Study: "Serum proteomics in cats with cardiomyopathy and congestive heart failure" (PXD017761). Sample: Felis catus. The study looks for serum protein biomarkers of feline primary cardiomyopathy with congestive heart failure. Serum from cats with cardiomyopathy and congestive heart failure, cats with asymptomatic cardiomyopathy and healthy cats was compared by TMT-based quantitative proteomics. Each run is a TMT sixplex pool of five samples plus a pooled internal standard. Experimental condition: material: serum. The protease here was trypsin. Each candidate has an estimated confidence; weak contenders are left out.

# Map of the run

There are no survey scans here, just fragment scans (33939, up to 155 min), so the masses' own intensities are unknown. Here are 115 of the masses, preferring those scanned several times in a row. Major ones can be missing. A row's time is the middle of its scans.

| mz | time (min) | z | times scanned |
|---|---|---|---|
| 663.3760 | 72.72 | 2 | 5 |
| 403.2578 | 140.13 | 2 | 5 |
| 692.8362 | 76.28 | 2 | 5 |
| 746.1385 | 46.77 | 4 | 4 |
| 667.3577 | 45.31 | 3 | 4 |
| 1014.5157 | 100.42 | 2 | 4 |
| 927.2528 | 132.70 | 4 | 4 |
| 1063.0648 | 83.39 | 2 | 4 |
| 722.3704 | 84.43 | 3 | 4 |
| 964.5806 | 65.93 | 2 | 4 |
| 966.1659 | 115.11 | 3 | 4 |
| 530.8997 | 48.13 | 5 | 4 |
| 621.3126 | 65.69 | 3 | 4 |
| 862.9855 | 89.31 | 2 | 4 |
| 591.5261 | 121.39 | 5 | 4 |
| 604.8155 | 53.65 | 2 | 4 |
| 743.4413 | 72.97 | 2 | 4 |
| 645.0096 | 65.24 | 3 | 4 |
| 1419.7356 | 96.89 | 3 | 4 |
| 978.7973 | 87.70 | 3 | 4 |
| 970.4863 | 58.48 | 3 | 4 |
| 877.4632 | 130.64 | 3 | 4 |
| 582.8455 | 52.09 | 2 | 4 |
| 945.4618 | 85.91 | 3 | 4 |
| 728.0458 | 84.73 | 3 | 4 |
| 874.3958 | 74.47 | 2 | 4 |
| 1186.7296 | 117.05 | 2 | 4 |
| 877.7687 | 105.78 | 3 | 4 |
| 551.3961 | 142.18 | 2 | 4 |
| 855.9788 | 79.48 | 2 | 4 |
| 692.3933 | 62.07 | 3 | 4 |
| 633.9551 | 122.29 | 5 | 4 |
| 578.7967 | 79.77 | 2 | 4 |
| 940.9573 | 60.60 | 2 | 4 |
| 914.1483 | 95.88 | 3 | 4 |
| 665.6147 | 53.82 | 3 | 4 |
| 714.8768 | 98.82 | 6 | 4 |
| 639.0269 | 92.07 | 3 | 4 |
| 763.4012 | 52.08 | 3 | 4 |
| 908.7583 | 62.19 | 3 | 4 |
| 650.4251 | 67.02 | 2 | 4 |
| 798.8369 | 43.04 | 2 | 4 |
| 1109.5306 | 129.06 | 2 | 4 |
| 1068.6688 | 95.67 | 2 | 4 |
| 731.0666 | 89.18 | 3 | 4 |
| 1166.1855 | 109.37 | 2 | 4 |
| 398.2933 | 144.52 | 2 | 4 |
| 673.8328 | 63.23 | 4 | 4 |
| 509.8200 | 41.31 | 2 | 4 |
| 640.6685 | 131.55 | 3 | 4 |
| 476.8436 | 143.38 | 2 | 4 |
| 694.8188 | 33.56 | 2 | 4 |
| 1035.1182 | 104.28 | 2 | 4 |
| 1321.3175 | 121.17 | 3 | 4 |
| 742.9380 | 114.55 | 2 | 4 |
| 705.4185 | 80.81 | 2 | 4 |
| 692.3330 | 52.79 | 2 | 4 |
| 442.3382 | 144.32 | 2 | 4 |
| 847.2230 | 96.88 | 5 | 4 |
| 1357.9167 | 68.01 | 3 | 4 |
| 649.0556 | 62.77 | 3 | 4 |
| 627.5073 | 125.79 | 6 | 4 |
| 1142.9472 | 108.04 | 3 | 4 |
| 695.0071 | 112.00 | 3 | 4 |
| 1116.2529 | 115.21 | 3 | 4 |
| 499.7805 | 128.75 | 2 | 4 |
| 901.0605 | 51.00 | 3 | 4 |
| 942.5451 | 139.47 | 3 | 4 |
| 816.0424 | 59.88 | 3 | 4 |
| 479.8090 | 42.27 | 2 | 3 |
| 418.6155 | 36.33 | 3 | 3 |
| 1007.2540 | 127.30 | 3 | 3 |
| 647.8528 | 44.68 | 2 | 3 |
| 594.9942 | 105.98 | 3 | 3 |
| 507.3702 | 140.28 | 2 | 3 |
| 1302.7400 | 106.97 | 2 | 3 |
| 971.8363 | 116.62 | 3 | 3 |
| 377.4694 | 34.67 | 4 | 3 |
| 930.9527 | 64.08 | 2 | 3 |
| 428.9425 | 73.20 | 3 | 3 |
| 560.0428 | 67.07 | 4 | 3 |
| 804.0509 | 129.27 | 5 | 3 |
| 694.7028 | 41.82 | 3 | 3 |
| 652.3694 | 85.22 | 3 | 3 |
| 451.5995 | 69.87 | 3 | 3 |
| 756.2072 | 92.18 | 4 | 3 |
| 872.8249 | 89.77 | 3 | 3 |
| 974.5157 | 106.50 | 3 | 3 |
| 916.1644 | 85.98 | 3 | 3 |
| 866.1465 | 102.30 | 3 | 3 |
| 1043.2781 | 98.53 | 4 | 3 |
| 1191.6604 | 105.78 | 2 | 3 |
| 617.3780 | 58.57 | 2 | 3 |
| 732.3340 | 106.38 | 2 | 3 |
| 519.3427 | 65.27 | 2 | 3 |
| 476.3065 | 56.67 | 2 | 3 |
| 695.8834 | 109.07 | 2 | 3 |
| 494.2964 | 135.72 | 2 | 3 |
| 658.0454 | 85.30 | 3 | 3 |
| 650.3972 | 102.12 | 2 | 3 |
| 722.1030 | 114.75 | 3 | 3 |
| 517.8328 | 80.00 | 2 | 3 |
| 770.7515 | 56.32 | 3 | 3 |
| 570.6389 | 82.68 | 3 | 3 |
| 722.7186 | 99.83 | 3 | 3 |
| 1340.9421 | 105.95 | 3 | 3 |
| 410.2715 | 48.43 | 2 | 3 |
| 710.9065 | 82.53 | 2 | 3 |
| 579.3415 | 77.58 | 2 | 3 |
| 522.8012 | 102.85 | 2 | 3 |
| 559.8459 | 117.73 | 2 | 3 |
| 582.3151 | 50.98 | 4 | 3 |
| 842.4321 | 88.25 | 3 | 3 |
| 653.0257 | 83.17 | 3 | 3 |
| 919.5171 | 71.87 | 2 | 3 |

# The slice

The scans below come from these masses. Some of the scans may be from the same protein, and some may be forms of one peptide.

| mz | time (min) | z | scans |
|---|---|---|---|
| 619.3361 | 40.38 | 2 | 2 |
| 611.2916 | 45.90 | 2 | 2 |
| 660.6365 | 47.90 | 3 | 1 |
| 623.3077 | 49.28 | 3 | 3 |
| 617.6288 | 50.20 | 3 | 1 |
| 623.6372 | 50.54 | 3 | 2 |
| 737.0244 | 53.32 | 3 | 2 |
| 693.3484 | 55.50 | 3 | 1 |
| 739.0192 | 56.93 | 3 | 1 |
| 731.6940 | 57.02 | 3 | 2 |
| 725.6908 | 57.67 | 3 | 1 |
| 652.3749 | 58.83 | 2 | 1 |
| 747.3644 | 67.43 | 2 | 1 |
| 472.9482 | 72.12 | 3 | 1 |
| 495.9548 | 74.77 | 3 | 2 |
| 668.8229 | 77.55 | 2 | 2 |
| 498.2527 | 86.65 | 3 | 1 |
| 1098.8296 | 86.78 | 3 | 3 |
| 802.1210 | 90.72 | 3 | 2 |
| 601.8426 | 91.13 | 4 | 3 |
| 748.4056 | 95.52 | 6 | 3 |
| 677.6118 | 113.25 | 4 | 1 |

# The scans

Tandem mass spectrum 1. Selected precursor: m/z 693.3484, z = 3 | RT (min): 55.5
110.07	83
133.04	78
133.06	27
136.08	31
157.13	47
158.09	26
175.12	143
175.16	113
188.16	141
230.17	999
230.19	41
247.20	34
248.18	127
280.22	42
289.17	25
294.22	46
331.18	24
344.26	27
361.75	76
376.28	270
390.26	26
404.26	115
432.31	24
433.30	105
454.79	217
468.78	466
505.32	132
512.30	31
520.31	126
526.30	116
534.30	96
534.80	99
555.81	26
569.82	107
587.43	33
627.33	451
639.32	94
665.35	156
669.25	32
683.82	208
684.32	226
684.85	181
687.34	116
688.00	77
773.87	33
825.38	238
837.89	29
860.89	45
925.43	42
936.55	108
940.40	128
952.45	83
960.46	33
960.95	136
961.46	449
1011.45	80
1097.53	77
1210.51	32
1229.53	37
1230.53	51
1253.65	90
Peaks accounted for:
mz,ion
376.28,y1
505.32,y2
665.35,y3
825.38,y4
940.40,y5
1011.45,y6
587.43,b1
294.22,b1++
404.26,b3++
936.55,b4
468.78,b4++
534.30,b5++
569.82,b6++
627.33,b7++
687.34,precursor-H2O+++
133.04,imm(C(cam))
136.08,imm(Y)
230.17,intact tag
534.80,b5++ isotope
Candidates: {"[TMT6plex]-K[TMT6plex]YGEMADC[Carbamidomethyl]C[Carbamidomethyl]EK[TMT6plex]": "99%"}
Protein: Albumin (ALB, P49064)

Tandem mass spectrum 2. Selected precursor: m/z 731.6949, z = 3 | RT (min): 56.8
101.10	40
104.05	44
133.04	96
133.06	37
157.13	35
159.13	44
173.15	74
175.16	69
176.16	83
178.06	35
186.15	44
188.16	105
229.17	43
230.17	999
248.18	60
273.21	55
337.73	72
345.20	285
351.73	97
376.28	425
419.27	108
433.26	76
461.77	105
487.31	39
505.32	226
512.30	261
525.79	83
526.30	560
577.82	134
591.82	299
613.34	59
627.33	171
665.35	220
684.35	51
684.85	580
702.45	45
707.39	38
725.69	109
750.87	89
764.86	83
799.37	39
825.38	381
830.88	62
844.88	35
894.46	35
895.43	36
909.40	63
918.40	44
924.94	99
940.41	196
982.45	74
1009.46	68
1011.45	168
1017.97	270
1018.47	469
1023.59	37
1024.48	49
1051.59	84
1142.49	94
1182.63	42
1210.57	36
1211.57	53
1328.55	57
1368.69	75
Compared with scan 1, the neutral mass is about 115.04 Da heavier. Shared peaks include that scan's y1, y2, y3, y4, y5 and y6. Moved by the same mass, divided by the ion's charge: that scan's b1 to 702.45 (b2 here), b1++ to 351.73 (b2++ here), b3++ to 461.77 (b4++ here), b4 to 1051.59 (b5 here), b4++ to 526.30 (b5++ here).
Peaks accounted for:
mz,ion
376.28,y1
505.32,y2
665.35,y3
825.38,y4
940.41,y5
1011.45,y6
1142.49,y7
1328.55,y9
924.94,y11++
345.20,b1
702.45,b2
351.73,b2++
433.26,b3++
461.77,b4++
1051.59,b5
526.30,b5++
1182.63,b6
591.82,b6++
627.33,b7++
1368.69,b8
684.85,b8++
764.86,b9++
844.88,b10++
909.40,b11++
487.31,y2-H2O
1023.59,a5
725.69,precursor-H2O+++
707.39,int(K[TMT6plex]YGE)
104.05,imm(M)
133.04,imm(C(cam))
230.17,intact tag
Candidates: {"[TMT6plex]-DK[TMT6plex]YGEMADC[Carbamidomethyl]C[Carbamidomethyl]EK[TMT6plex]": "99%"}
Protein: Albumin (ALB, P49064)

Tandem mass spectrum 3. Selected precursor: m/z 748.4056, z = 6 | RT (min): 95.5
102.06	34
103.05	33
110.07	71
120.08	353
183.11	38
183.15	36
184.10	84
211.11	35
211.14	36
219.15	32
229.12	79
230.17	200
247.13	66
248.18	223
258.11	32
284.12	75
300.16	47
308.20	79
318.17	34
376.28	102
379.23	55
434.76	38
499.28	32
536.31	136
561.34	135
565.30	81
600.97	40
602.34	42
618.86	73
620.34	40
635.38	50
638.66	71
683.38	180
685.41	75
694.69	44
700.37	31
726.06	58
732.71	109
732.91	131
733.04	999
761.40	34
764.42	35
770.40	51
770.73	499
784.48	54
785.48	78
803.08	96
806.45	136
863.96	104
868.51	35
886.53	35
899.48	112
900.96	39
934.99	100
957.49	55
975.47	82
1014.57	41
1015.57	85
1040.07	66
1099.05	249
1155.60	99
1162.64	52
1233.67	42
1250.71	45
Peaks accounted for:
mz,ion
376.28,y1
685.41,b4
784.48,b5
1014.57,b7
868.51,b6-NH3
102.06,imm(E)
110.07,imm(H)
120.08,imm(F)
230.17,intact tag
785.48,b5 isotope
1015.57,b7 isotope
Candidates: {"[TMT6plex]-LVNEVTEFAK[TMT6plex]GC[Carbamidomethyl]VADQSAANC[Carbamidomethyl]EK[TMT6plex]SLHELFGDK[TMT6plex] isolated at M+2": "55%", "another sequence or form": "45%"}
Protein: a variant or close relative of Albumin (ALB, P49064), if the peptide is right

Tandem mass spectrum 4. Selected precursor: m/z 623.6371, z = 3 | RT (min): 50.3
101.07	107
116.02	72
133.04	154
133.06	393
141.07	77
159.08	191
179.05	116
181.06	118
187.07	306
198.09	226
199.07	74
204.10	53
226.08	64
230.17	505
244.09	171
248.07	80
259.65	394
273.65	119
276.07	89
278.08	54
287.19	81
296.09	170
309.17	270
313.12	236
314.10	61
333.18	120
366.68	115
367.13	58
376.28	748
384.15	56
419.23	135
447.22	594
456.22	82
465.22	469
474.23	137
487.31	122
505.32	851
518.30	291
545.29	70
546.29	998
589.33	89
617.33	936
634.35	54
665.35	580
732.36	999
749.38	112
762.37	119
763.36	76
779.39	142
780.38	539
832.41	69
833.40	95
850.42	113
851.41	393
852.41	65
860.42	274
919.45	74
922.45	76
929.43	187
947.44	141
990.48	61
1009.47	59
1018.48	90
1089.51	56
Peaks accounted for:
mz,ion
376.28,y1
505.32,y2
665.35,y3
333.18,y3++
780.38,y4
851.41,y5
922.45,y6
287.19,b1
447.22,b2
546.29,b3
617.33,b4
732.36,b5
860.42,b6
947.44,b7
1018.48,b8
487.31,y2-H2O
762.37,y4-H2O
763.36,y4-NH3
833.40,y5-H2O
929.43,b7-H2O
419.23,a2
518.30,a3
589.33,a4
919.45,a7
141.07,int(SA-H2O)
159.08,int(SA)
187.07,int(AD)
244.09,int(DQ)
248.07,int(N[Deamidated]C[Carbamidomethyl]-CO)
276.07,int(N[Deamidated]C[Carbamidomethyl])
101.07,imm(Q)
133.04,imm(C(cam))
230.17,intact tag
Candidates: {"[TMT6plex]-GC[Carbamidomethyl]VADQSAAN[Deamidated]C[Carbamidomethyl]EK[TMT6plex]": "99%"}
Protein: Albumin (ALB, P49064)

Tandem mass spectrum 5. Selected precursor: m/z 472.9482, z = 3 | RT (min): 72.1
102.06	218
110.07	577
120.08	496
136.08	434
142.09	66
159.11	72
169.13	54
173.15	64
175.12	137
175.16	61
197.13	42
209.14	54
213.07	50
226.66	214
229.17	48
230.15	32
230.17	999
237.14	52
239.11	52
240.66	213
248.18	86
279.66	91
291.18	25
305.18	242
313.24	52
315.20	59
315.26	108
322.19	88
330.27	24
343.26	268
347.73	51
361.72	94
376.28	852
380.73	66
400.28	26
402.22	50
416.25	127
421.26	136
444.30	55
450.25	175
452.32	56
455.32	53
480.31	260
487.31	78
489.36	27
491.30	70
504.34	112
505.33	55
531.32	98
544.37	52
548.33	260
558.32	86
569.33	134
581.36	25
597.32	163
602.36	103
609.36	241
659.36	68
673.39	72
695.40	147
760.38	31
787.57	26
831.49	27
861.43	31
Peaks accounted for:
mz,ion
376.28,y1
491.30,y2
548.33,y3
695.40,y4
343.26,b1
480.31,b2
240.66,b2++
609.36,b3
305.18,b3++
361.72,b4++
315.26,a1
452.32,a2
581.36,a3
102.06,imm(E)
110.07,imm(H)
120.08,imm(F)
230.17,intact tag
Candidates: {"[TMT6plex]-LHELFGDK[TMT6plex]": "99%"}
Protein: a variant or close relative of Albumin (ALB, P49064)

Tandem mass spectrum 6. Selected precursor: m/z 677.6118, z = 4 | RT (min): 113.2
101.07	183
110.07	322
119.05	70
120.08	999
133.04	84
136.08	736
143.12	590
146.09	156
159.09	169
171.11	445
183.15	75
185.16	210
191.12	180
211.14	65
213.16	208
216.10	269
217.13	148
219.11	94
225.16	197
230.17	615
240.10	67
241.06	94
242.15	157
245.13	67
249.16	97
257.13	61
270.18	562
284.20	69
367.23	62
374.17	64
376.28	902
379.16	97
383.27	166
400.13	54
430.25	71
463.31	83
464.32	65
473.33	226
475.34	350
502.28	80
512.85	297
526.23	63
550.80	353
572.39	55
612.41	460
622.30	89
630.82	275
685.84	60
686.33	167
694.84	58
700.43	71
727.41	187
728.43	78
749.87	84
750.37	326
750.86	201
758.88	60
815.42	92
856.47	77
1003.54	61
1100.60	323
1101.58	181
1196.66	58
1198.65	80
Peaks accounted for:
mz,ion
376.28,y1
475.34,y2
612.41,y3
856.47,y5
1003.54,y6
502.28,y6++
1100.60,y7
550.80,y7++
630.82,y8++
694.84,y9++
758.88,y10++
815.42,y11++
171.11,b2
270.18,b3
383.27,b4
700.43,b7
622.30,y8-NH3++
685.84,y9-H2O++
686.33,y9-NH3++
749.87,y10-H2O++
750.37,y10-NH3++
464.32,b5-H2O
143.12,a2
185.16,int(LV-CO)
191.12,int(AF-CO)
213.16,int(LV)
216.10,int(SQ)
217.13,int(PF-CO)
219.11,int(AF)
242.15,int(LQ)
245.13,int(PF)
257.13,int(QQ)
284.20,int(LVA)
374.17,int(PFE)
379.16,int(SQY)
526.23,int(FSQY)
101.07,imm(Q)
110.07,imm(H)
120.08,imm(F)
133.04,imm(C(cam))
136.08,imm(Y)
230.17,intact tag
Candidates: {"GLVLVAFSQYLQQC[Carbamidomethyl]PFEDHVK[TMT6plex]": "99%"}
Protein: Albumin (ALB, P49064)

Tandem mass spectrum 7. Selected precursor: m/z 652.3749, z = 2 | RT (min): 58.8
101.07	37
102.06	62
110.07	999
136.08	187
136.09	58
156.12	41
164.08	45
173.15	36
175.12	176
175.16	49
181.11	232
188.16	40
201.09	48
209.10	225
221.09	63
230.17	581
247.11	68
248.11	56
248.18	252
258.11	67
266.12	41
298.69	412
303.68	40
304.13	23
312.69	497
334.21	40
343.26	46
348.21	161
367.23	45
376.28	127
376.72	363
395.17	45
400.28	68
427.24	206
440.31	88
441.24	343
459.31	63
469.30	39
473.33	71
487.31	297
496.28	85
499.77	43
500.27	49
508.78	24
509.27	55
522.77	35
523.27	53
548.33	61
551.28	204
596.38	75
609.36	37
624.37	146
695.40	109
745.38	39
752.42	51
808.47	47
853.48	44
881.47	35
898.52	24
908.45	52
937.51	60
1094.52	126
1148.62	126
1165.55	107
Against scan 5, this peptide measures about 113.09 Da lighter. Shared peaks include that scan's y1, y3 and y4. Shifted by that mass: scan 5's b2 to 367.23 (b1 here), b3 to 496.28 (b2 here).
Peaks accounted for:
mz,ion
376.28,y1
548.33,y3
695.40,y4
808.47,y5
937.51,y6
367.23,b1
496.28,b2
609.36,b3
102.06,imm(E)
110.07,imm(H)
230.17,intact tag
Candidates: {"[TMT6plex]-HELFGDK[TMT6plex]": "55%", "another sequence or form": "45%"}
Protein: a variant or close relative of Albumin (ALB, P49064), if the peptide is right

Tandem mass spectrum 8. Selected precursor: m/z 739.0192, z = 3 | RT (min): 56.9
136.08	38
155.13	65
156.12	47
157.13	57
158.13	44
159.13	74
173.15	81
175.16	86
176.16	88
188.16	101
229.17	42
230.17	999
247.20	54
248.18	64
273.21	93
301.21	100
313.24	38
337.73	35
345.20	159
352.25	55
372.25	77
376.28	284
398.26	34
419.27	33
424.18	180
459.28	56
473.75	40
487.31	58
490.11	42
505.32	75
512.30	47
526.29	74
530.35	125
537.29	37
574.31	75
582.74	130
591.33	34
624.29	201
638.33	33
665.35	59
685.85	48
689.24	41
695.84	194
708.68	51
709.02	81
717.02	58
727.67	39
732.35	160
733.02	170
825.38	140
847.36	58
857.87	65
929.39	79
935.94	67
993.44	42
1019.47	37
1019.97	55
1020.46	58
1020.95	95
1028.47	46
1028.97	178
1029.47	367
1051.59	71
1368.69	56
Peaks accounted for: nothing assigned
Candidates: no reliable match

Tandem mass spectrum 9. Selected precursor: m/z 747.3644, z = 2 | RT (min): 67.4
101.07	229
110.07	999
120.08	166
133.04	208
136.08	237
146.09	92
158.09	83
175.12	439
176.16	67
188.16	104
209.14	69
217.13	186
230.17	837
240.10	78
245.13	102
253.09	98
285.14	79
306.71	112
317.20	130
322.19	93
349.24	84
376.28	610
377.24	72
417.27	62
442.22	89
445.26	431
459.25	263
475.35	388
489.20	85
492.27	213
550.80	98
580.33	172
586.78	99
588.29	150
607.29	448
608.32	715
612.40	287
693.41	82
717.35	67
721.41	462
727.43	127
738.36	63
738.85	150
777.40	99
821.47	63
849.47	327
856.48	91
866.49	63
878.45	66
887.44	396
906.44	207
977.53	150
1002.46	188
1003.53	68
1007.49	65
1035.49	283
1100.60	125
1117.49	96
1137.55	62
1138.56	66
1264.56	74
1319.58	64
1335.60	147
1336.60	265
Peaks accounted for:
mz,ion
175.12,y1
322.19,y2
459.25,y3
588.29,y4
887.44,y7
1002.46,y8
1117.49,y9
377.24,b1
492.27,b2
607.29,b3
777.40,b5
906.44,b6
1035.49,b7
586.78,b8++
158.09,y1-NH3
442.22,y3-NH3
349.24,a1
878.45,a6
1007.49,a7
738.36,precursor-H2O++
738.85,precursor-NH3++
110.07,imm(H)
120.08,imm(F)
230.17,intact tag
Candidates: {"[TMT6plex]-FN[Deamidated]DLGEEHFR": "99%"}
Protein: Albumin (ALB, P49064)

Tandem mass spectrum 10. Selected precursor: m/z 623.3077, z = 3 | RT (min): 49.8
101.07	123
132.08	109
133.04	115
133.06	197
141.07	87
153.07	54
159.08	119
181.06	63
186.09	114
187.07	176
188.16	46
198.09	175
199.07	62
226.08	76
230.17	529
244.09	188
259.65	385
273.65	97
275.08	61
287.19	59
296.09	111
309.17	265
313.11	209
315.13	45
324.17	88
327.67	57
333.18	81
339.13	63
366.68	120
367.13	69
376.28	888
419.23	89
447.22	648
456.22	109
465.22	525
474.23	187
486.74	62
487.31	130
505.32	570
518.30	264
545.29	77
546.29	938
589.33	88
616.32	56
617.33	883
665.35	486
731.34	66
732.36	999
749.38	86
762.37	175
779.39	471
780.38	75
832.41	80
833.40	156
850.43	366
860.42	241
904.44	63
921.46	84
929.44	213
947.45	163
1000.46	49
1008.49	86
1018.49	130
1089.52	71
Relative to scan 4, this peptide measures about 0.99 Da lighter. The peaks in common include scan 4's b5, b6, b7, b8, y1, y2, y3 and y3++. Moved by the same mass: scan 4's y4 to 779.39, y5 to 850.43.
Peaks accounted for:
mz,ion
376.28,y1
505.32,y2
665.35,y3
333.18,y3++
779.39,y4
850.43,y5
287.19,b1
447.22,b2
546.29,b3
617.33,b4
732.36,b5
860.42,b6
947.45,b7
1018.49,b8
1089.52,b9
487.31,y2-H2O
324.17,y3-H2O++
762.37,y4-NH3
833.40,y5-NH3
904.44,y6-NH3
929.44,b7-H2O
419.23,a2
518.30,a3
589.33,a4
141.07,int(SA-H2O)
159.08,int(SA)
186.09,int(AN)
187.07,int(AD)
244.09,int(DQ)
275.08,int(NC[Carbamidomethyl])
315.13,int(ADQ)
101.07,imm(Q)
133.04,imm(C(cam))
230.17,intact tag
Candidates: {"[TMT6plex]-GC[Carbamidomethyl]VADQSAANC[Carbamidomethyl]EK[TMT6plex]": "99%"}
Protein: Albumin (ALB, P49064)

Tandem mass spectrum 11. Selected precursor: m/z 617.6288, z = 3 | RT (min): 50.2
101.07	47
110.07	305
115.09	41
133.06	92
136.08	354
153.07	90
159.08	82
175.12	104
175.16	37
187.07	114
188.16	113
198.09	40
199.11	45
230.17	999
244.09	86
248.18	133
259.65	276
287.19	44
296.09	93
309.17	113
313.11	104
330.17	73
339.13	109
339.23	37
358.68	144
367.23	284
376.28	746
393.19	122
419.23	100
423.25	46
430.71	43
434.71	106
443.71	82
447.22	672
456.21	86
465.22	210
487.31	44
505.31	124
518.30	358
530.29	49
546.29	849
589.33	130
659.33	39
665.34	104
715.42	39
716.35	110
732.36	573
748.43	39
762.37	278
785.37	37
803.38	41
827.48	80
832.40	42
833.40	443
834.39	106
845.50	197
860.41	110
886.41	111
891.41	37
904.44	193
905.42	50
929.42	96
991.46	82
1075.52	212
Against scan 10, this peptide measures about 17.04 Da lighter. Recurring here: that scan's b1, b2, b3, b5, b6, y1, y2 and y3. Moved by the same mass: that scan's y4 to 762.37, y5 to 833.40.
Peaks accounted for:
mz,ion
376.28,y1
505.31,y2
665.34,y3
762.37,y4
833.40,y5
904.44,y6
991.46,y7
287.19,b1
447.22,b2
546.29,b3
732.36,b5
860.41,b6
487.31,y2-H2O
443.71,y6-H2O++
929.42,b7-H2O
419.23,a2
518.30,a3
159.08,int(SA)
187.07,int(AD)
244.09,int(DQ)
101.07,imm(Q)
230.17,intact tag
Candidates: {"[TMT6plex]-GC[Carbamidomethyl]VADQSAAN[Ammonia-loss]C[Carbamidomethyl]EK[TMT6plex]": "75%", "another sequence or form": "25%"}
Protein: Albumin (ALB, P49064), if the peptide is right

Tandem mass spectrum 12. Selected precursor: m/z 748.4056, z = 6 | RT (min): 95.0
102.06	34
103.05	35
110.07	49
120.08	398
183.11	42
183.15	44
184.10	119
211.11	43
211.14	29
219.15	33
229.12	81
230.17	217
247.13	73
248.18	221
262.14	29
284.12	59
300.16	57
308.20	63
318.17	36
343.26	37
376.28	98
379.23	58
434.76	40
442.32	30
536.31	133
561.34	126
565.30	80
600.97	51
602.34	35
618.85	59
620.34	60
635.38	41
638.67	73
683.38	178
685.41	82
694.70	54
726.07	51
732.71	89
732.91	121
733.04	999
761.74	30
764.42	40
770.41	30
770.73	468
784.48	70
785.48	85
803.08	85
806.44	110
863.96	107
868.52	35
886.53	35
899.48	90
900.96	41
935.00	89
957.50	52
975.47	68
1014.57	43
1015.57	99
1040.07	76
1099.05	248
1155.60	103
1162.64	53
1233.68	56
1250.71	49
Peaks accounted for:
mz,ion
376.28,y1
343.26,b1
442.32,b2
685.41,b4
784.48,b5
1014.57,b7
102.06,imm(E)
110.07,imm(H)
120.08,imm(F)
230.17,intact tag
785.48,b5 isotope
1015.57,b7 isotope
Candidates: {"[TMT6plex]-LVNEVTEFAK[TMT6plex]GC[Carbamidomethyl]VADQSAANC[Carbamidomethyl]EK[TMT6plex]SLHELFGDK[TMT6plex] isolated at M+2": "45%", "another sequence or form": "55%"}
Protein: a variant or close relative of Albumin (ALB, P49064), if the peptide is right

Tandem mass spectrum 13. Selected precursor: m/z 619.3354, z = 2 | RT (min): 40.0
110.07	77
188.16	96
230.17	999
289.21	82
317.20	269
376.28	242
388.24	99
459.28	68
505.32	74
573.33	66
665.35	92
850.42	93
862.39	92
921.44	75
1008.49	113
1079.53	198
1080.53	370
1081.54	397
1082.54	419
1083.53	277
Relative to scan 10, the neutral mass is about 630.25 Da lighter. Recurring here: that scan's y1, y2, y3 and y5. Shifted by that mass: that scan's b7 to 317.20 (b1 here), b8 to 388.24 (b2 here), b9 to 459.28 (b3 here).
Peaks accounted for:
mz,ion
376.28,y1
505.32,y2
665.35,y3
850.42,y5
317.20,b1
388.24,b2
459.28,b3
573.33,b4
862.39,b6
289.21,a1
230.17,intact tag
Candidates: {"[TMT6plex]-SAANC[Carbamidomethyl]EK[TMT6plex]": "99%"}
Protein: Albumin (ALB, P49064)

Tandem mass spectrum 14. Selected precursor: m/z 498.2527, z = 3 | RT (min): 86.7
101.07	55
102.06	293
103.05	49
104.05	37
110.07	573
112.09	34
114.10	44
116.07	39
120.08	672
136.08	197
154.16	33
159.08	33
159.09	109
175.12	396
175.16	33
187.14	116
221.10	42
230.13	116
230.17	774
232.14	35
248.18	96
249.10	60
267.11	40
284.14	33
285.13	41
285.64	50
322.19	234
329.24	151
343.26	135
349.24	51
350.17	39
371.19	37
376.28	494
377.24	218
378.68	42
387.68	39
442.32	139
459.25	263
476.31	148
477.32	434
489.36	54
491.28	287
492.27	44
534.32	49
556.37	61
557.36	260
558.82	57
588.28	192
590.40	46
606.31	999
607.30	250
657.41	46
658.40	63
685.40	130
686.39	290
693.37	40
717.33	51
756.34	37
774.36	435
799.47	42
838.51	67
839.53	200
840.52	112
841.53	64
Relative to scan 9, this peptide measures about 0.98 Da lighter. Shared peaks include scan 9's b1, y1, y2, y3 and y4. Shifted by that mass: scan 9's b2 to 491.28, b3 to 606.31.
Peaks accounted for:
mz,ion
175.12,y1
322.19,y2
459.25,y3
230.13,y3++
588.28,y4
717.33,y5
774.36,y6
387.68,y6++
377.24,b1
491.28,b2
606.31,b3
285.64,y4-H2O++
350.17,y5-H2O++
756.34,y6-H2O
378.68,y6-H2O++
349.24,a1
249.10,int(EH-H2O)
267.11,int(EH)
285.13,int(HF)
102.06,imm(E)
110.07,imm(H)
112.09,imm(R-NH3)
120.08,imm(F)
230.17,intact tag
Candidates: {"[TMT6plex]-FNDLGEEHFR": "99%"}
Protein: Albumin (ALB, P49064)

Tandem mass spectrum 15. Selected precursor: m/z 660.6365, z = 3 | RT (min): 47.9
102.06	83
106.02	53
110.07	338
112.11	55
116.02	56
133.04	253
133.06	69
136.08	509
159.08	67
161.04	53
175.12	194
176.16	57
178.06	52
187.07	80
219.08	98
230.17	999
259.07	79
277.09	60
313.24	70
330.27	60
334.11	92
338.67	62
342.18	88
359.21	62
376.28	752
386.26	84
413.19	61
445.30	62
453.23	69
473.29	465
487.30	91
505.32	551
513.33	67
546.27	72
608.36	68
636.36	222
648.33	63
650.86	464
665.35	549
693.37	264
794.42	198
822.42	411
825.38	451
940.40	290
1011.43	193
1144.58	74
Compared with scan 2, the neutral mass is about 213.18 Da lighter. The peaks in common include scan 2's y1, y2, y3, y4, y5 and y6.
Peaks accounted for:
mz,ion
376.28,y1
505.32,y2
665.35,y3
825.38,y4
413.19,y4++
940.40,y5
1011.43,y6
473.29,b2
636.36,b3
693.37,b4
822.42,b5
487.30,y2-H2O
648.33,y3-NH3
338.67,b4-NH3++
445.30,a2
608.36,a3
159.08,int(GE-CO)
187.07,int(GE)
219.08,int(M[Oxidation]A)
259.07,int(EM[Oxidation]-H2O)
277.09,int(EM[Oxidation])
334.11,int(GEM[Oxidation])
102.06,imm(E)
133.04,imm(C(cam))
136.08,imm(Y)
230.17,intact tag
Candidates: {"DK[TMT6plex]YGEM[Oxidation]ADC[Carbamidomethyl]C[Carbamidomethyl]EK[TMT6plex]": "99%"}
Protein: Albumin (ALB, P49064)

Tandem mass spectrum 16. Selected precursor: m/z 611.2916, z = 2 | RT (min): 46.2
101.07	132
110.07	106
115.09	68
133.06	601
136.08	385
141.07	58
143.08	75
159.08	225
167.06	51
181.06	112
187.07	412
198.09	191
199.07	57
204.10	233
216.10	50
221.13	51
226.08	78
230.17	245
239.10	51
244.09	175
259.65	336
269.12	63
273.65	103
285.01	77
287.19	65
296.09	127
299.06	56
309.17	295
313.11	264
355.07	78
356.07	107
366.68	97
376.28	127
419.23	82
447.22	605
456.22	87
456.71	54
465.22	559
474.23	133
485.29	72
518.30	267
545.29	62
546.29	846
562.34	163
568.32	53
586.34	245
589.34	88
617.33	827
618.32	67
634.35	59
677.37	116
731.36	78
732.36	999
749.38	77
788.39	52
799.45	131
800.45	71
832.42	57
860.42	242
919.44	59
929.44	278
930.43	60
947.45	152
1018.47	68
Compared with scan 10, the neutral mass is about 646.33 Da lighter. Recurring here: that scan's b1, b2, b3, b4, b5, b6 and b7. Shifted by that mass: scan 10's y4 to 133.06 (y1 here), y5 to 204.10 (y2 here).
Peaks accounted for:
mz,ion
133.06,y1
204.10,y2
287.19,b1
447.22,b2
546.29,b3
617.33,b4
732.36,b5
860.42,b6
947.45,b7
187.07,y2-NH3
929.44,b7-H2O
930.43,b7-NH3
419.23,a2
518.30,a3
589.34,a4
832.42,a6
115.09,int(AA-CO)
141.07,int(SA-H2O)
143.08,int(AA)
159.08,int(SA)
198.09,int(QS-H2O)
216.10,int(QS)
244.09,int(DQ)
101.07,imm(Q)
230.17,intact tag
Candidates: {"[TMT6plex]-GC[Carbamidomethyl]VADQSAAN": "99%"}
Protein: Albumin (ALB, P49064)

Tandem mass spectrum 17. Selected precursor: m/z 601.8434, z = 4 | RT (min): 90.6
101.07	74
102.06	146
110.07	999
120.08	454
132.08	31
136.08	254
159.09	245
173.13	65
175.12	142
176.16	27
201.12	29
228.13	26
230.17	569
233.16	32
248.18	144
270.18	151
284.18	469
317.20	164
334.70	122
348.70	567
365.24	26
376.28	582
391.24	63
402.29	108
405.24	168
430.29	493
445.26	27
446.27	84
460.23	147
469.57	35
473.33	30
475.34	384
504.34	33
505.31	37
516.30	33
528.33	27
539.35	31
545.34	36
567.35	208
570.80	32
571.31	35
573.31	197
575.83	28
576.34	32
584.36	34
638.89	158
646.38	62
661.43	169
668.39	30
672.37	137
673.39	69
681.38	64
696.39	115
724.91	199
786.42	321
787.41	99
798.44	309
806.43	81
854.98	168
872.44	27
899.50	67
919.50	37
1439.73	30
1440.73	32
Peaks accounted for:
mz,ion
175.12,y1
446.27,y4
545.34,y5
646.38,y6
806.43,y7
919.50,y8
638.89,y9++
724.91,y11++
798.44,y12++
854.98,y13++
317.20,b1
430.29,b2
567.35,b3
284.18,b3++
696.39,b4
348.70,b4++
405.24,b5++
402.29,a2
539.35,a3
668.39,a4
173.13,int(TV-CO)
201.12,int(TV)
102.06,imm(E)
110.07,imm(H)
120.08,imm(F)
230.17,intact tag
Candidates: {"[TMT6plex]-SLHELFGDK[TMT6plex]LC[Carbamidomethyl]TVASLR": "99%"}
Protein: a variant or close relative of Albumin (ALB, P49064)

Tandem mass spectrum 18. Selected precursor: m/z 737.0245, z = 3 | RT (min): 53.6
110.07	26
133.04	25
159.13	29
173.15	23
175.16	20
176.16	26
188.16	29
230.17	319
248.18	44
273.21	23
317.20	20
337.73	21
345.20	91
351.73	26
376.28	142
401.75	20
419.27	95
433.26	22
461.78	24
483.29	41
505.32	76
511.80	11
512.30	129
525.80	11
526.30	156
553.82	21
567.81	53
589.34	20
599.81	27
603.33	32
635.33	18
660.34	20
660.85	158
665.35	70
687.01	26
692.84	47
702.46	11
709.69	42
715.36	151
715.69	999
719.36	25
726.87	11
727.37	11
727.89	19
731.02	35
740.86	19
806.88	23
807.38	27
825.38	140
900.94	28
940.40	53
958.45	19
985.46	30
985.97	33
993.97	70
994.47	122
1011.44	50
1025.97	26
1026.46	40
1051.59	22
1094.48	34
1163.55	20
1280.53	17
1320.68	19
Against scan 15, the neutral mass is about 229.16 Da heavier. Recurring here: scan 15's y1, y2, y3, y4, y5 and y6. Shifted by that mass: that scan's b2 to 702.46, b5 to 1051.59.
Peaks accounted for:
mz,ion
376.28,y1
505.32,y2
665.35,y3
825.38,y4
940.40,y5
1011.44,y6
345.20,b1
702.46,b2
351.73,b2++
433.26,b3++
461.78,b4++
1051.59,b5
526.30,b5++
599.81,b6++
635.33,b7++
692.84,b8++
807.38,y4-H2O
1094.48,y7-CH4SO
1320.68,b8-CH4SO
317.20,a1
715.69,precursor-CH4SO+++
731.02,precursor-H2O+++
133.04,imm(C(cam))
230.17,intact tag
Candidates: {"[TMT6plex]-DK[TMT6plex]YGEM[Oxidation]ADC[Carbamidomethyl]C[Carbamidomethyl]EK[TMT6plex]": "99%"}
Protein: Albumin (ALB, P49064)

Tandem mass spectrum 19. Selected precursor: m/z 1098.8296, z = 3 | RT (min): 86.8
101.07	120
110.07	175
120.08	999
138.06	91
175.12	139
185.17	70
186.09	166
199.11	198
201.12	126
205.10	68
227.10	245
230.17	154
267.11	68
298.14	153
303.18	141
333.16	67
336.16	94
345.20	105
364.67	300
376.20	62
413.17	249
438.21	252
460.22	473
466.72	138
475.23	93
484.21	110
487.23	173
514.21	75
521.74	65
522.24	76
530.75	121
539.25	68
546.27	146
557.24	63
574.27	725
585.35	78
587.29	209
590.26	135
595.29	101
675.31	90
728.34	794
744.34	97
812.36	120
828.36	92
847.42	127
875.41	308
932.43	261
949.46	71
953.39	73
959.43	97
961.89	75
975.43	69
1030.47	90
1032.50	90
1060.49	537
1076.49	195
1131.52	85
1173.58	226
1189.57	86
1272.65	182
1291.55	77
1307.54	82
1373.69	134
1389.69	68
Peaks accounted for:
mz,ion
175.12,y1
303.18,y2
546.27,y4
675.31,y5
812.36,y6
959.43,y7
1030.47,y8
1131.52,y9
1291.55,y10
345.20,b1
460.22,b2
574.27,b3
728.34,b5
875.41,b6
932.43,b7
1060.49,b8
1173.58,b9
1272.65,b10
1373.69,b11
557.24,b3-NH3
847.42,a6
1032.50,a8
186.09,int(GQ)
199.11,int(TP)
201.12,int(VT)
205.10,int(GF)
227.10,int(PE)
267.11,int(HE)
298.14,int(PEA)
333.16,int(FGQ)
413.17,int(PEAD)
484.21,int(PEADA)
487.23,int(PGFGQ)
101.07,imm(Q)
110.07,imm(H)
120.08,imm(F)
230.17,intact tag
Candidates: {"[TMT6plex]-DDNPGFGQLVTPEADAM[Oxidation]C[Carbamidomethyl]TAFHENEQR": "98%"}
Protein: Albumin (ALB, P49064)

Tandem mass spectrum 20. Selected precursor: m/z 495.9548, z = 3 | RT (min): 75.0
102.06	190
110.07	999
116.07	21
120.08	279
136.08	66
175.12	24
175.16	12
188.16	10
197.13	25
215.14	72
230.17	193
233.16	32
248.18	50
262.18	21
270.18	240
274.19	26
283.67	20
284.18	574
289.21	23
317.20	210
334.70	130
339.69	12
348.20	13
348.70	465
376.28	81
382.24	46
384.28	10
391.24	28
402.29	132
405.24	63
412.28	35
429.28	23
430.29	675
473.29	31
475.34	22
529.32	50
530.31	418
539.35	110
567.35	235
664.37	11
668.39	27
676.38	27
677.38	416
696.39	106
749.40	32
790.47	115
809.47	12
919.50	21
Against scan 17, the neutral mass is about 918.50 Da lighter. Shared peaks include that scan's b1, b2, b3, b3++, b4, b4++ and b5++.
Peaks accounted for:
mz,ion
376.28,y1
473.29,y2
530.31,y3
677.38,y4
790.47,y5
919.50,y6
317.20,b1
430.29,b2
567.35,b3
284.18,b3++
696.39,b4
348.70,b4++
809.47,b5
405.24,b5++
412.28,b2-H2O
339.69,b4-H2O++
289.21,a1
402.29,a2
539.35,a3
102.06,imm(E)
110.07,imm(H)
120.08,imm(F)
230.17,intact tag
Candidates: {"[TMT6plex]-SLHELFGD[Dehydrated]K[TMT6plex]": "90%"}
Protein: a variant or close relative of Albumin (ALB, P49064)

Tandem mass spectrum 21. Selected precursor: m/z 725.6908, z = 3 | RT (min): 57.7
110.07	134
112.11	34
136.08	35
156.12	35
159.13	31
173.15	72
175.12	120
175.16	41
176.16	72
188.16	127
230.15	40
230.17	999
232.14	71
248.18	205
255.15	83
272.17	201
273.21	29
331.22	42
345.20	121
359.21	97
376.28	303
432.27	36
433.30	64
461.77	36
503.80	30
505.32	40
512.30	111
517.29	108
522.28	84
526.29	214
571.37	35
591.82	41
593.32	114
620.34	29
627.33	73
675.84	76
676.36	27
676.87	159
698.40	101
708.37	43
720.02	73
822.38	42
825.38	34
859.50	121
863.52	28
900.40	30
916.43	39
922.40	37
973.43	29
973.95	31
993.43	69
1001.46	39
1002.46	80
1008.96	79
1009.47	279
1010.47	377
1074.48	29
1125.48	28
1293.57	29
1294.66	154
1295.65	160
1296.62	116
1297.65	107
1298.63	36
Compared with scan 2, this peptide measures about 18.01 Da lighter. Shared peaks include that scan's b1, b4++, b5++, b6++, b7++, y1, y2 and y4. Moved by the same mass, divided by the ion's charge: that scan's b8++ to 675.84, b11++ to 900.40, y5 to 922.40, y6 to 993.43.
Peaks accounted for:
mz,ion
376.28,y1
505.32,y2
825.38,y4
922.40,y5
993.43,y6
345.20,b1
461.77,b4++
526.29,b5++
591.82,b6++
627.33,b7++
675.84,b8++
900.40,b11++
517.29,b5-H2O++
720.02,precursor-NH3+++
136.08,imm(Y)
230.17,intact tag
Candidates: {"[TMT6plex]-DK[TMT6plex]YGEMAD[Dehydrated]C[Carbamidomethyl]C[Carbamidomethyl]EK[TMT6plex]": "90%"}
Protein: Albumin (ALB, P49064)

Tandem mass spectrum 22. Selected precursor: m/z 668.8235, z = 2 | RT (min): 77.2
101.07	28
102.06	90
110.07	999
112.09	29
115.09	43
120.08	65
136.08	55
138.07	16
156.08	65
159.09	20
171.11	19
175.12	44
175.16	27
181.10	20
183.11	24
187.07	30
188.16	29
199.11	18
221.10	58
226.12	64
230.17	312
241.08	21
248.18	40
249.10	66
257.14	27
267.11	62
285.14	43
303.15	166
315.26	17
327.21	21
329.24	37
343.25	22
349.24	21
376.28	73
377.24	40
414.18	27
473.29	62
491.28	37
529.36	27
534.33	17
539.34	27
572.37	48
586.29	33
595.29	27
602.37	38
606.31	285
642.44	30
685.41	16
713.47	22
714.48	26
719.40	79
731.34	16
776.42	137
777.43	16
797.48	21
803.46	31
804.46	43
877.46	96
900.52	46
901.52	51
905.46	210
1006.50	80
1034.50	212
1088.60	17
Compared with scan 14, the neutral mass is about 156.10 Da lighter. Shared peaks include that scan's b1, b2 and b3. Moved by the same mass: that scan's y3 to 303.15 (y2 here).
Peaks accounted for:
mz,ion
303.15,y2
731.34,y6
377.24,b1
491.28,b2
606.31,b3
719.40,b4
776.42,b5
905.46,b6
1034.50,b7
586.29,b8++
285.14,y2-H2O
414.18,y3-H2O
349.24,a1
877.46,a6
1006.50,a7
171.11,int(LG)
187.07,int(GE)
249.10,int(EH-H2O)
267.11,int(EH)
102.06,imm(E)
110.07,imm(H)
120.08,imm(F)
230.17,intact tag
Candidates: {"[TMT6plex]-FNDLGEEHF": "99%"}
Protein: Albumin (ALB, P49064)

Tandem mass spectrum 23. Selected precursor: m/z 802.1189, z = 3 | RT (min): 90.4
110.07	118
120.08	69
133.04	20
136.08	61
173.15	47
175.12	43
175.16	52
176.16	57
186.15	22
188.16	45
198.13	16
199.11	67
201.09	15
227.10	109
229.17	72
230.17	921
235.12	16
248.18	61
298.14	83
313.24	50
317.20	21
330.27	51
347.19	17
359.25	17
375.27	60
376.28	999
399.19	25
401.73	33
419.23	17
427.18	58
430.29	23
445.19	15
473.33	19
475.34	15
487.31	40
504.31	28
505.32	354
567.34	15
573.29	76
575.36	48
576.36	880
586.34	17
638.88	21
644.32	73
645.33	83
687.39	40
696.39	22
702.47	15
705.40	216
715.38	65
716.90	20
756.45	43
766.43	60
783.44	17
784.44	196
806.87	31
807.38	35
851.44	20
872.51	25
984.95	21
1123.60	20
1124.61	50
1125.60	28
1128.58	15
The same neutral mass as scan 17, at another charge and at about the same time. Recurring here: scan 17's b1, b2, b3, b4, y1 and y9++.
Peaks accounted for:
mz,ion
175.12,y1
638.88,y9++
317.20,b1
430.29,b2
567.34,b3
696.39,b4
1128.58,b8
687.39,y10-H2O++
110.07,imm(H)
120.08,imm(F)
133.04,imm(C(cam))
230.17,intact tag
Candidates: {"[TMT6plex]-SLHELFGDK[TMT6plex]LC[Carbamidomethyl]TVASLR": "90%"}
Protein: a variant or close relative of Albumin (ALB, P49064)

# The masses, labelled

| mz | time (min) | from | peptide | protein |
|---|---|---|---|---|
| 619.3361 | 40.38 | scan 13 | [TMT6plex]-SAANC[Carbamidomethyl]EK[TMT6plex] | ALB |
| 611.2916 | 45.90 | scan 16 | [TMT6plex]-GC[Carbamidomethyl]VADQSAAN | ALB |
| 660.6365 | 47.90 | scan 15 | DK[TMT6plex]YGEM[Oxidation]ADC[Carbamidomethyl]C[Carbamidomethyl]EK[TMT6plex] | ALB |
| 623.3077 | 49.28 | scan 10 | [TMT6plex]-GC[Carbamidomethyl]VADQSAANC[Carbamidomethyl]EK[TMT6plex] | ALB |
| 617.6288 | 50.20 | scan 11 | [TMT6plex]-GC[Carbamidomethyl]VADQSAAN[Ammonia-loss]C[Carbamidomethyl]EK[TMT6plex] (uncertain) | ALB, if the peptide is right |
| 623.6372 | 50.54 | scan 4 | [TMT6plex]-GC[Carbamidomethyl]VADQSAAN[Deamidated]C[Carbamidomethyl]EK[TMT6plex] | ALB |
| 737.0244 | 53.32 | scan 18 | [TMT6plex]-DK[TMT6plex]YGEM[Oxidation]ADC[Carbamidomethyl]C[Carbamidomethyl]EK[TMT6plex] | ALB |
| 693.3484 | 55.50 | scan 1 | [TMT6plex]-K[TMT6plex]YGEMADC[Carbamidomethyl]C[Carbamidomethyl]EK[TMT6plex] | ALB |
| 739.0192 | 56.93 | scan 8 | unknown | - |
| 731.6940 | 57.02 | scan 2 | [TMT6plex]-DK[TMT6plex]YGEMADC[Carbamidomethyl]C[Carbamidomethyl]EK[TMT6plex] | ALB |
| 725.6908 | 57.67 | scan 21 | [TMT6plex]-DK[TMT6plex]YGEMAD[Dehydrated]C[Carbamidomethyl]C[Carbamidomethyl]EK[TMT6plex] | ALB |
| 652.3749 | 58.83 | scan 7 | [TMT6plex]-HELFGDK[TMT6plex] (uncertain) | a variant or close relative of ALB, if the peptide is right |
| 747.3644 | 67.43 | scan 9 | [TMT6plex]-FN[Deamidated]DLGEEHFR | ALB |
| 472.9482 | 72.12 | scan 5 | [TMT6plex]-LHELFGDK[TMT6plex] | a variant or close relative of ALB |
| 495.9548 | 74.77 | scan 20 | [TMT6plex]-SLHELFGD[Dehydrated]K[TMT6plex] | a variant or close relative of ALB |
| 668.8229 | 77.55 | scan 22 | [TMT6plex]-FNDLGEEHF | ALB |
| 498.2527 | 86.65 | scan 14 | [TMT6plex]-FNDLGEEHFR | ALB |
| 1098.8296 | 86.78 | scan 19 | [TMT6plex]-DDNPGFGQLVTPEADAM[Oxidation]C[Carbamidomethyl]TAFHENEQR | ALB |
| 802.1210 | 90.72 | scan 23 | [TMT6plex]-SLHELFGDK[TMT6plex]LC[Carbamidomethyl]TVASLR | a variant or close relative of ALB |
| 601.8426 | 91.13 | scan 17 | [TMT6plex]-SLHELFGDK[TMT6plex]LC[Carbamidomethyl]TVASLR | a variant or close relative of ALB |
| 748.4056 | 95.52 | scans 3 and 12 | [TMT6plex]-LVNEVTEFAK[TMT6plex]GC[Carbamidomethyl]VADQSAANC[Carbamidomethyl]EK[TMT6plex]SLHELFGDK[TMT6plex] isolated at M+2 (uncertain) | a variant or close relative of ALB, if the peptide is right |
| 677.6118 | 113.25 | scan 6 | GLVLVAFSQYLQQC[Carbamidomethyl]PFEDHVK[TMT6plex] | ALB |

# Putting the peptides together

- Scans 1, 2, 4, 5, 6, 9, 10, 13, 14, 15, 16, 17, 18, 19, 20, 21, 22 and 23: 12 peptides of Albumin (ALB, P49064) or of its close relatives. Scans 3, 7, 11 and 12 may belong here too.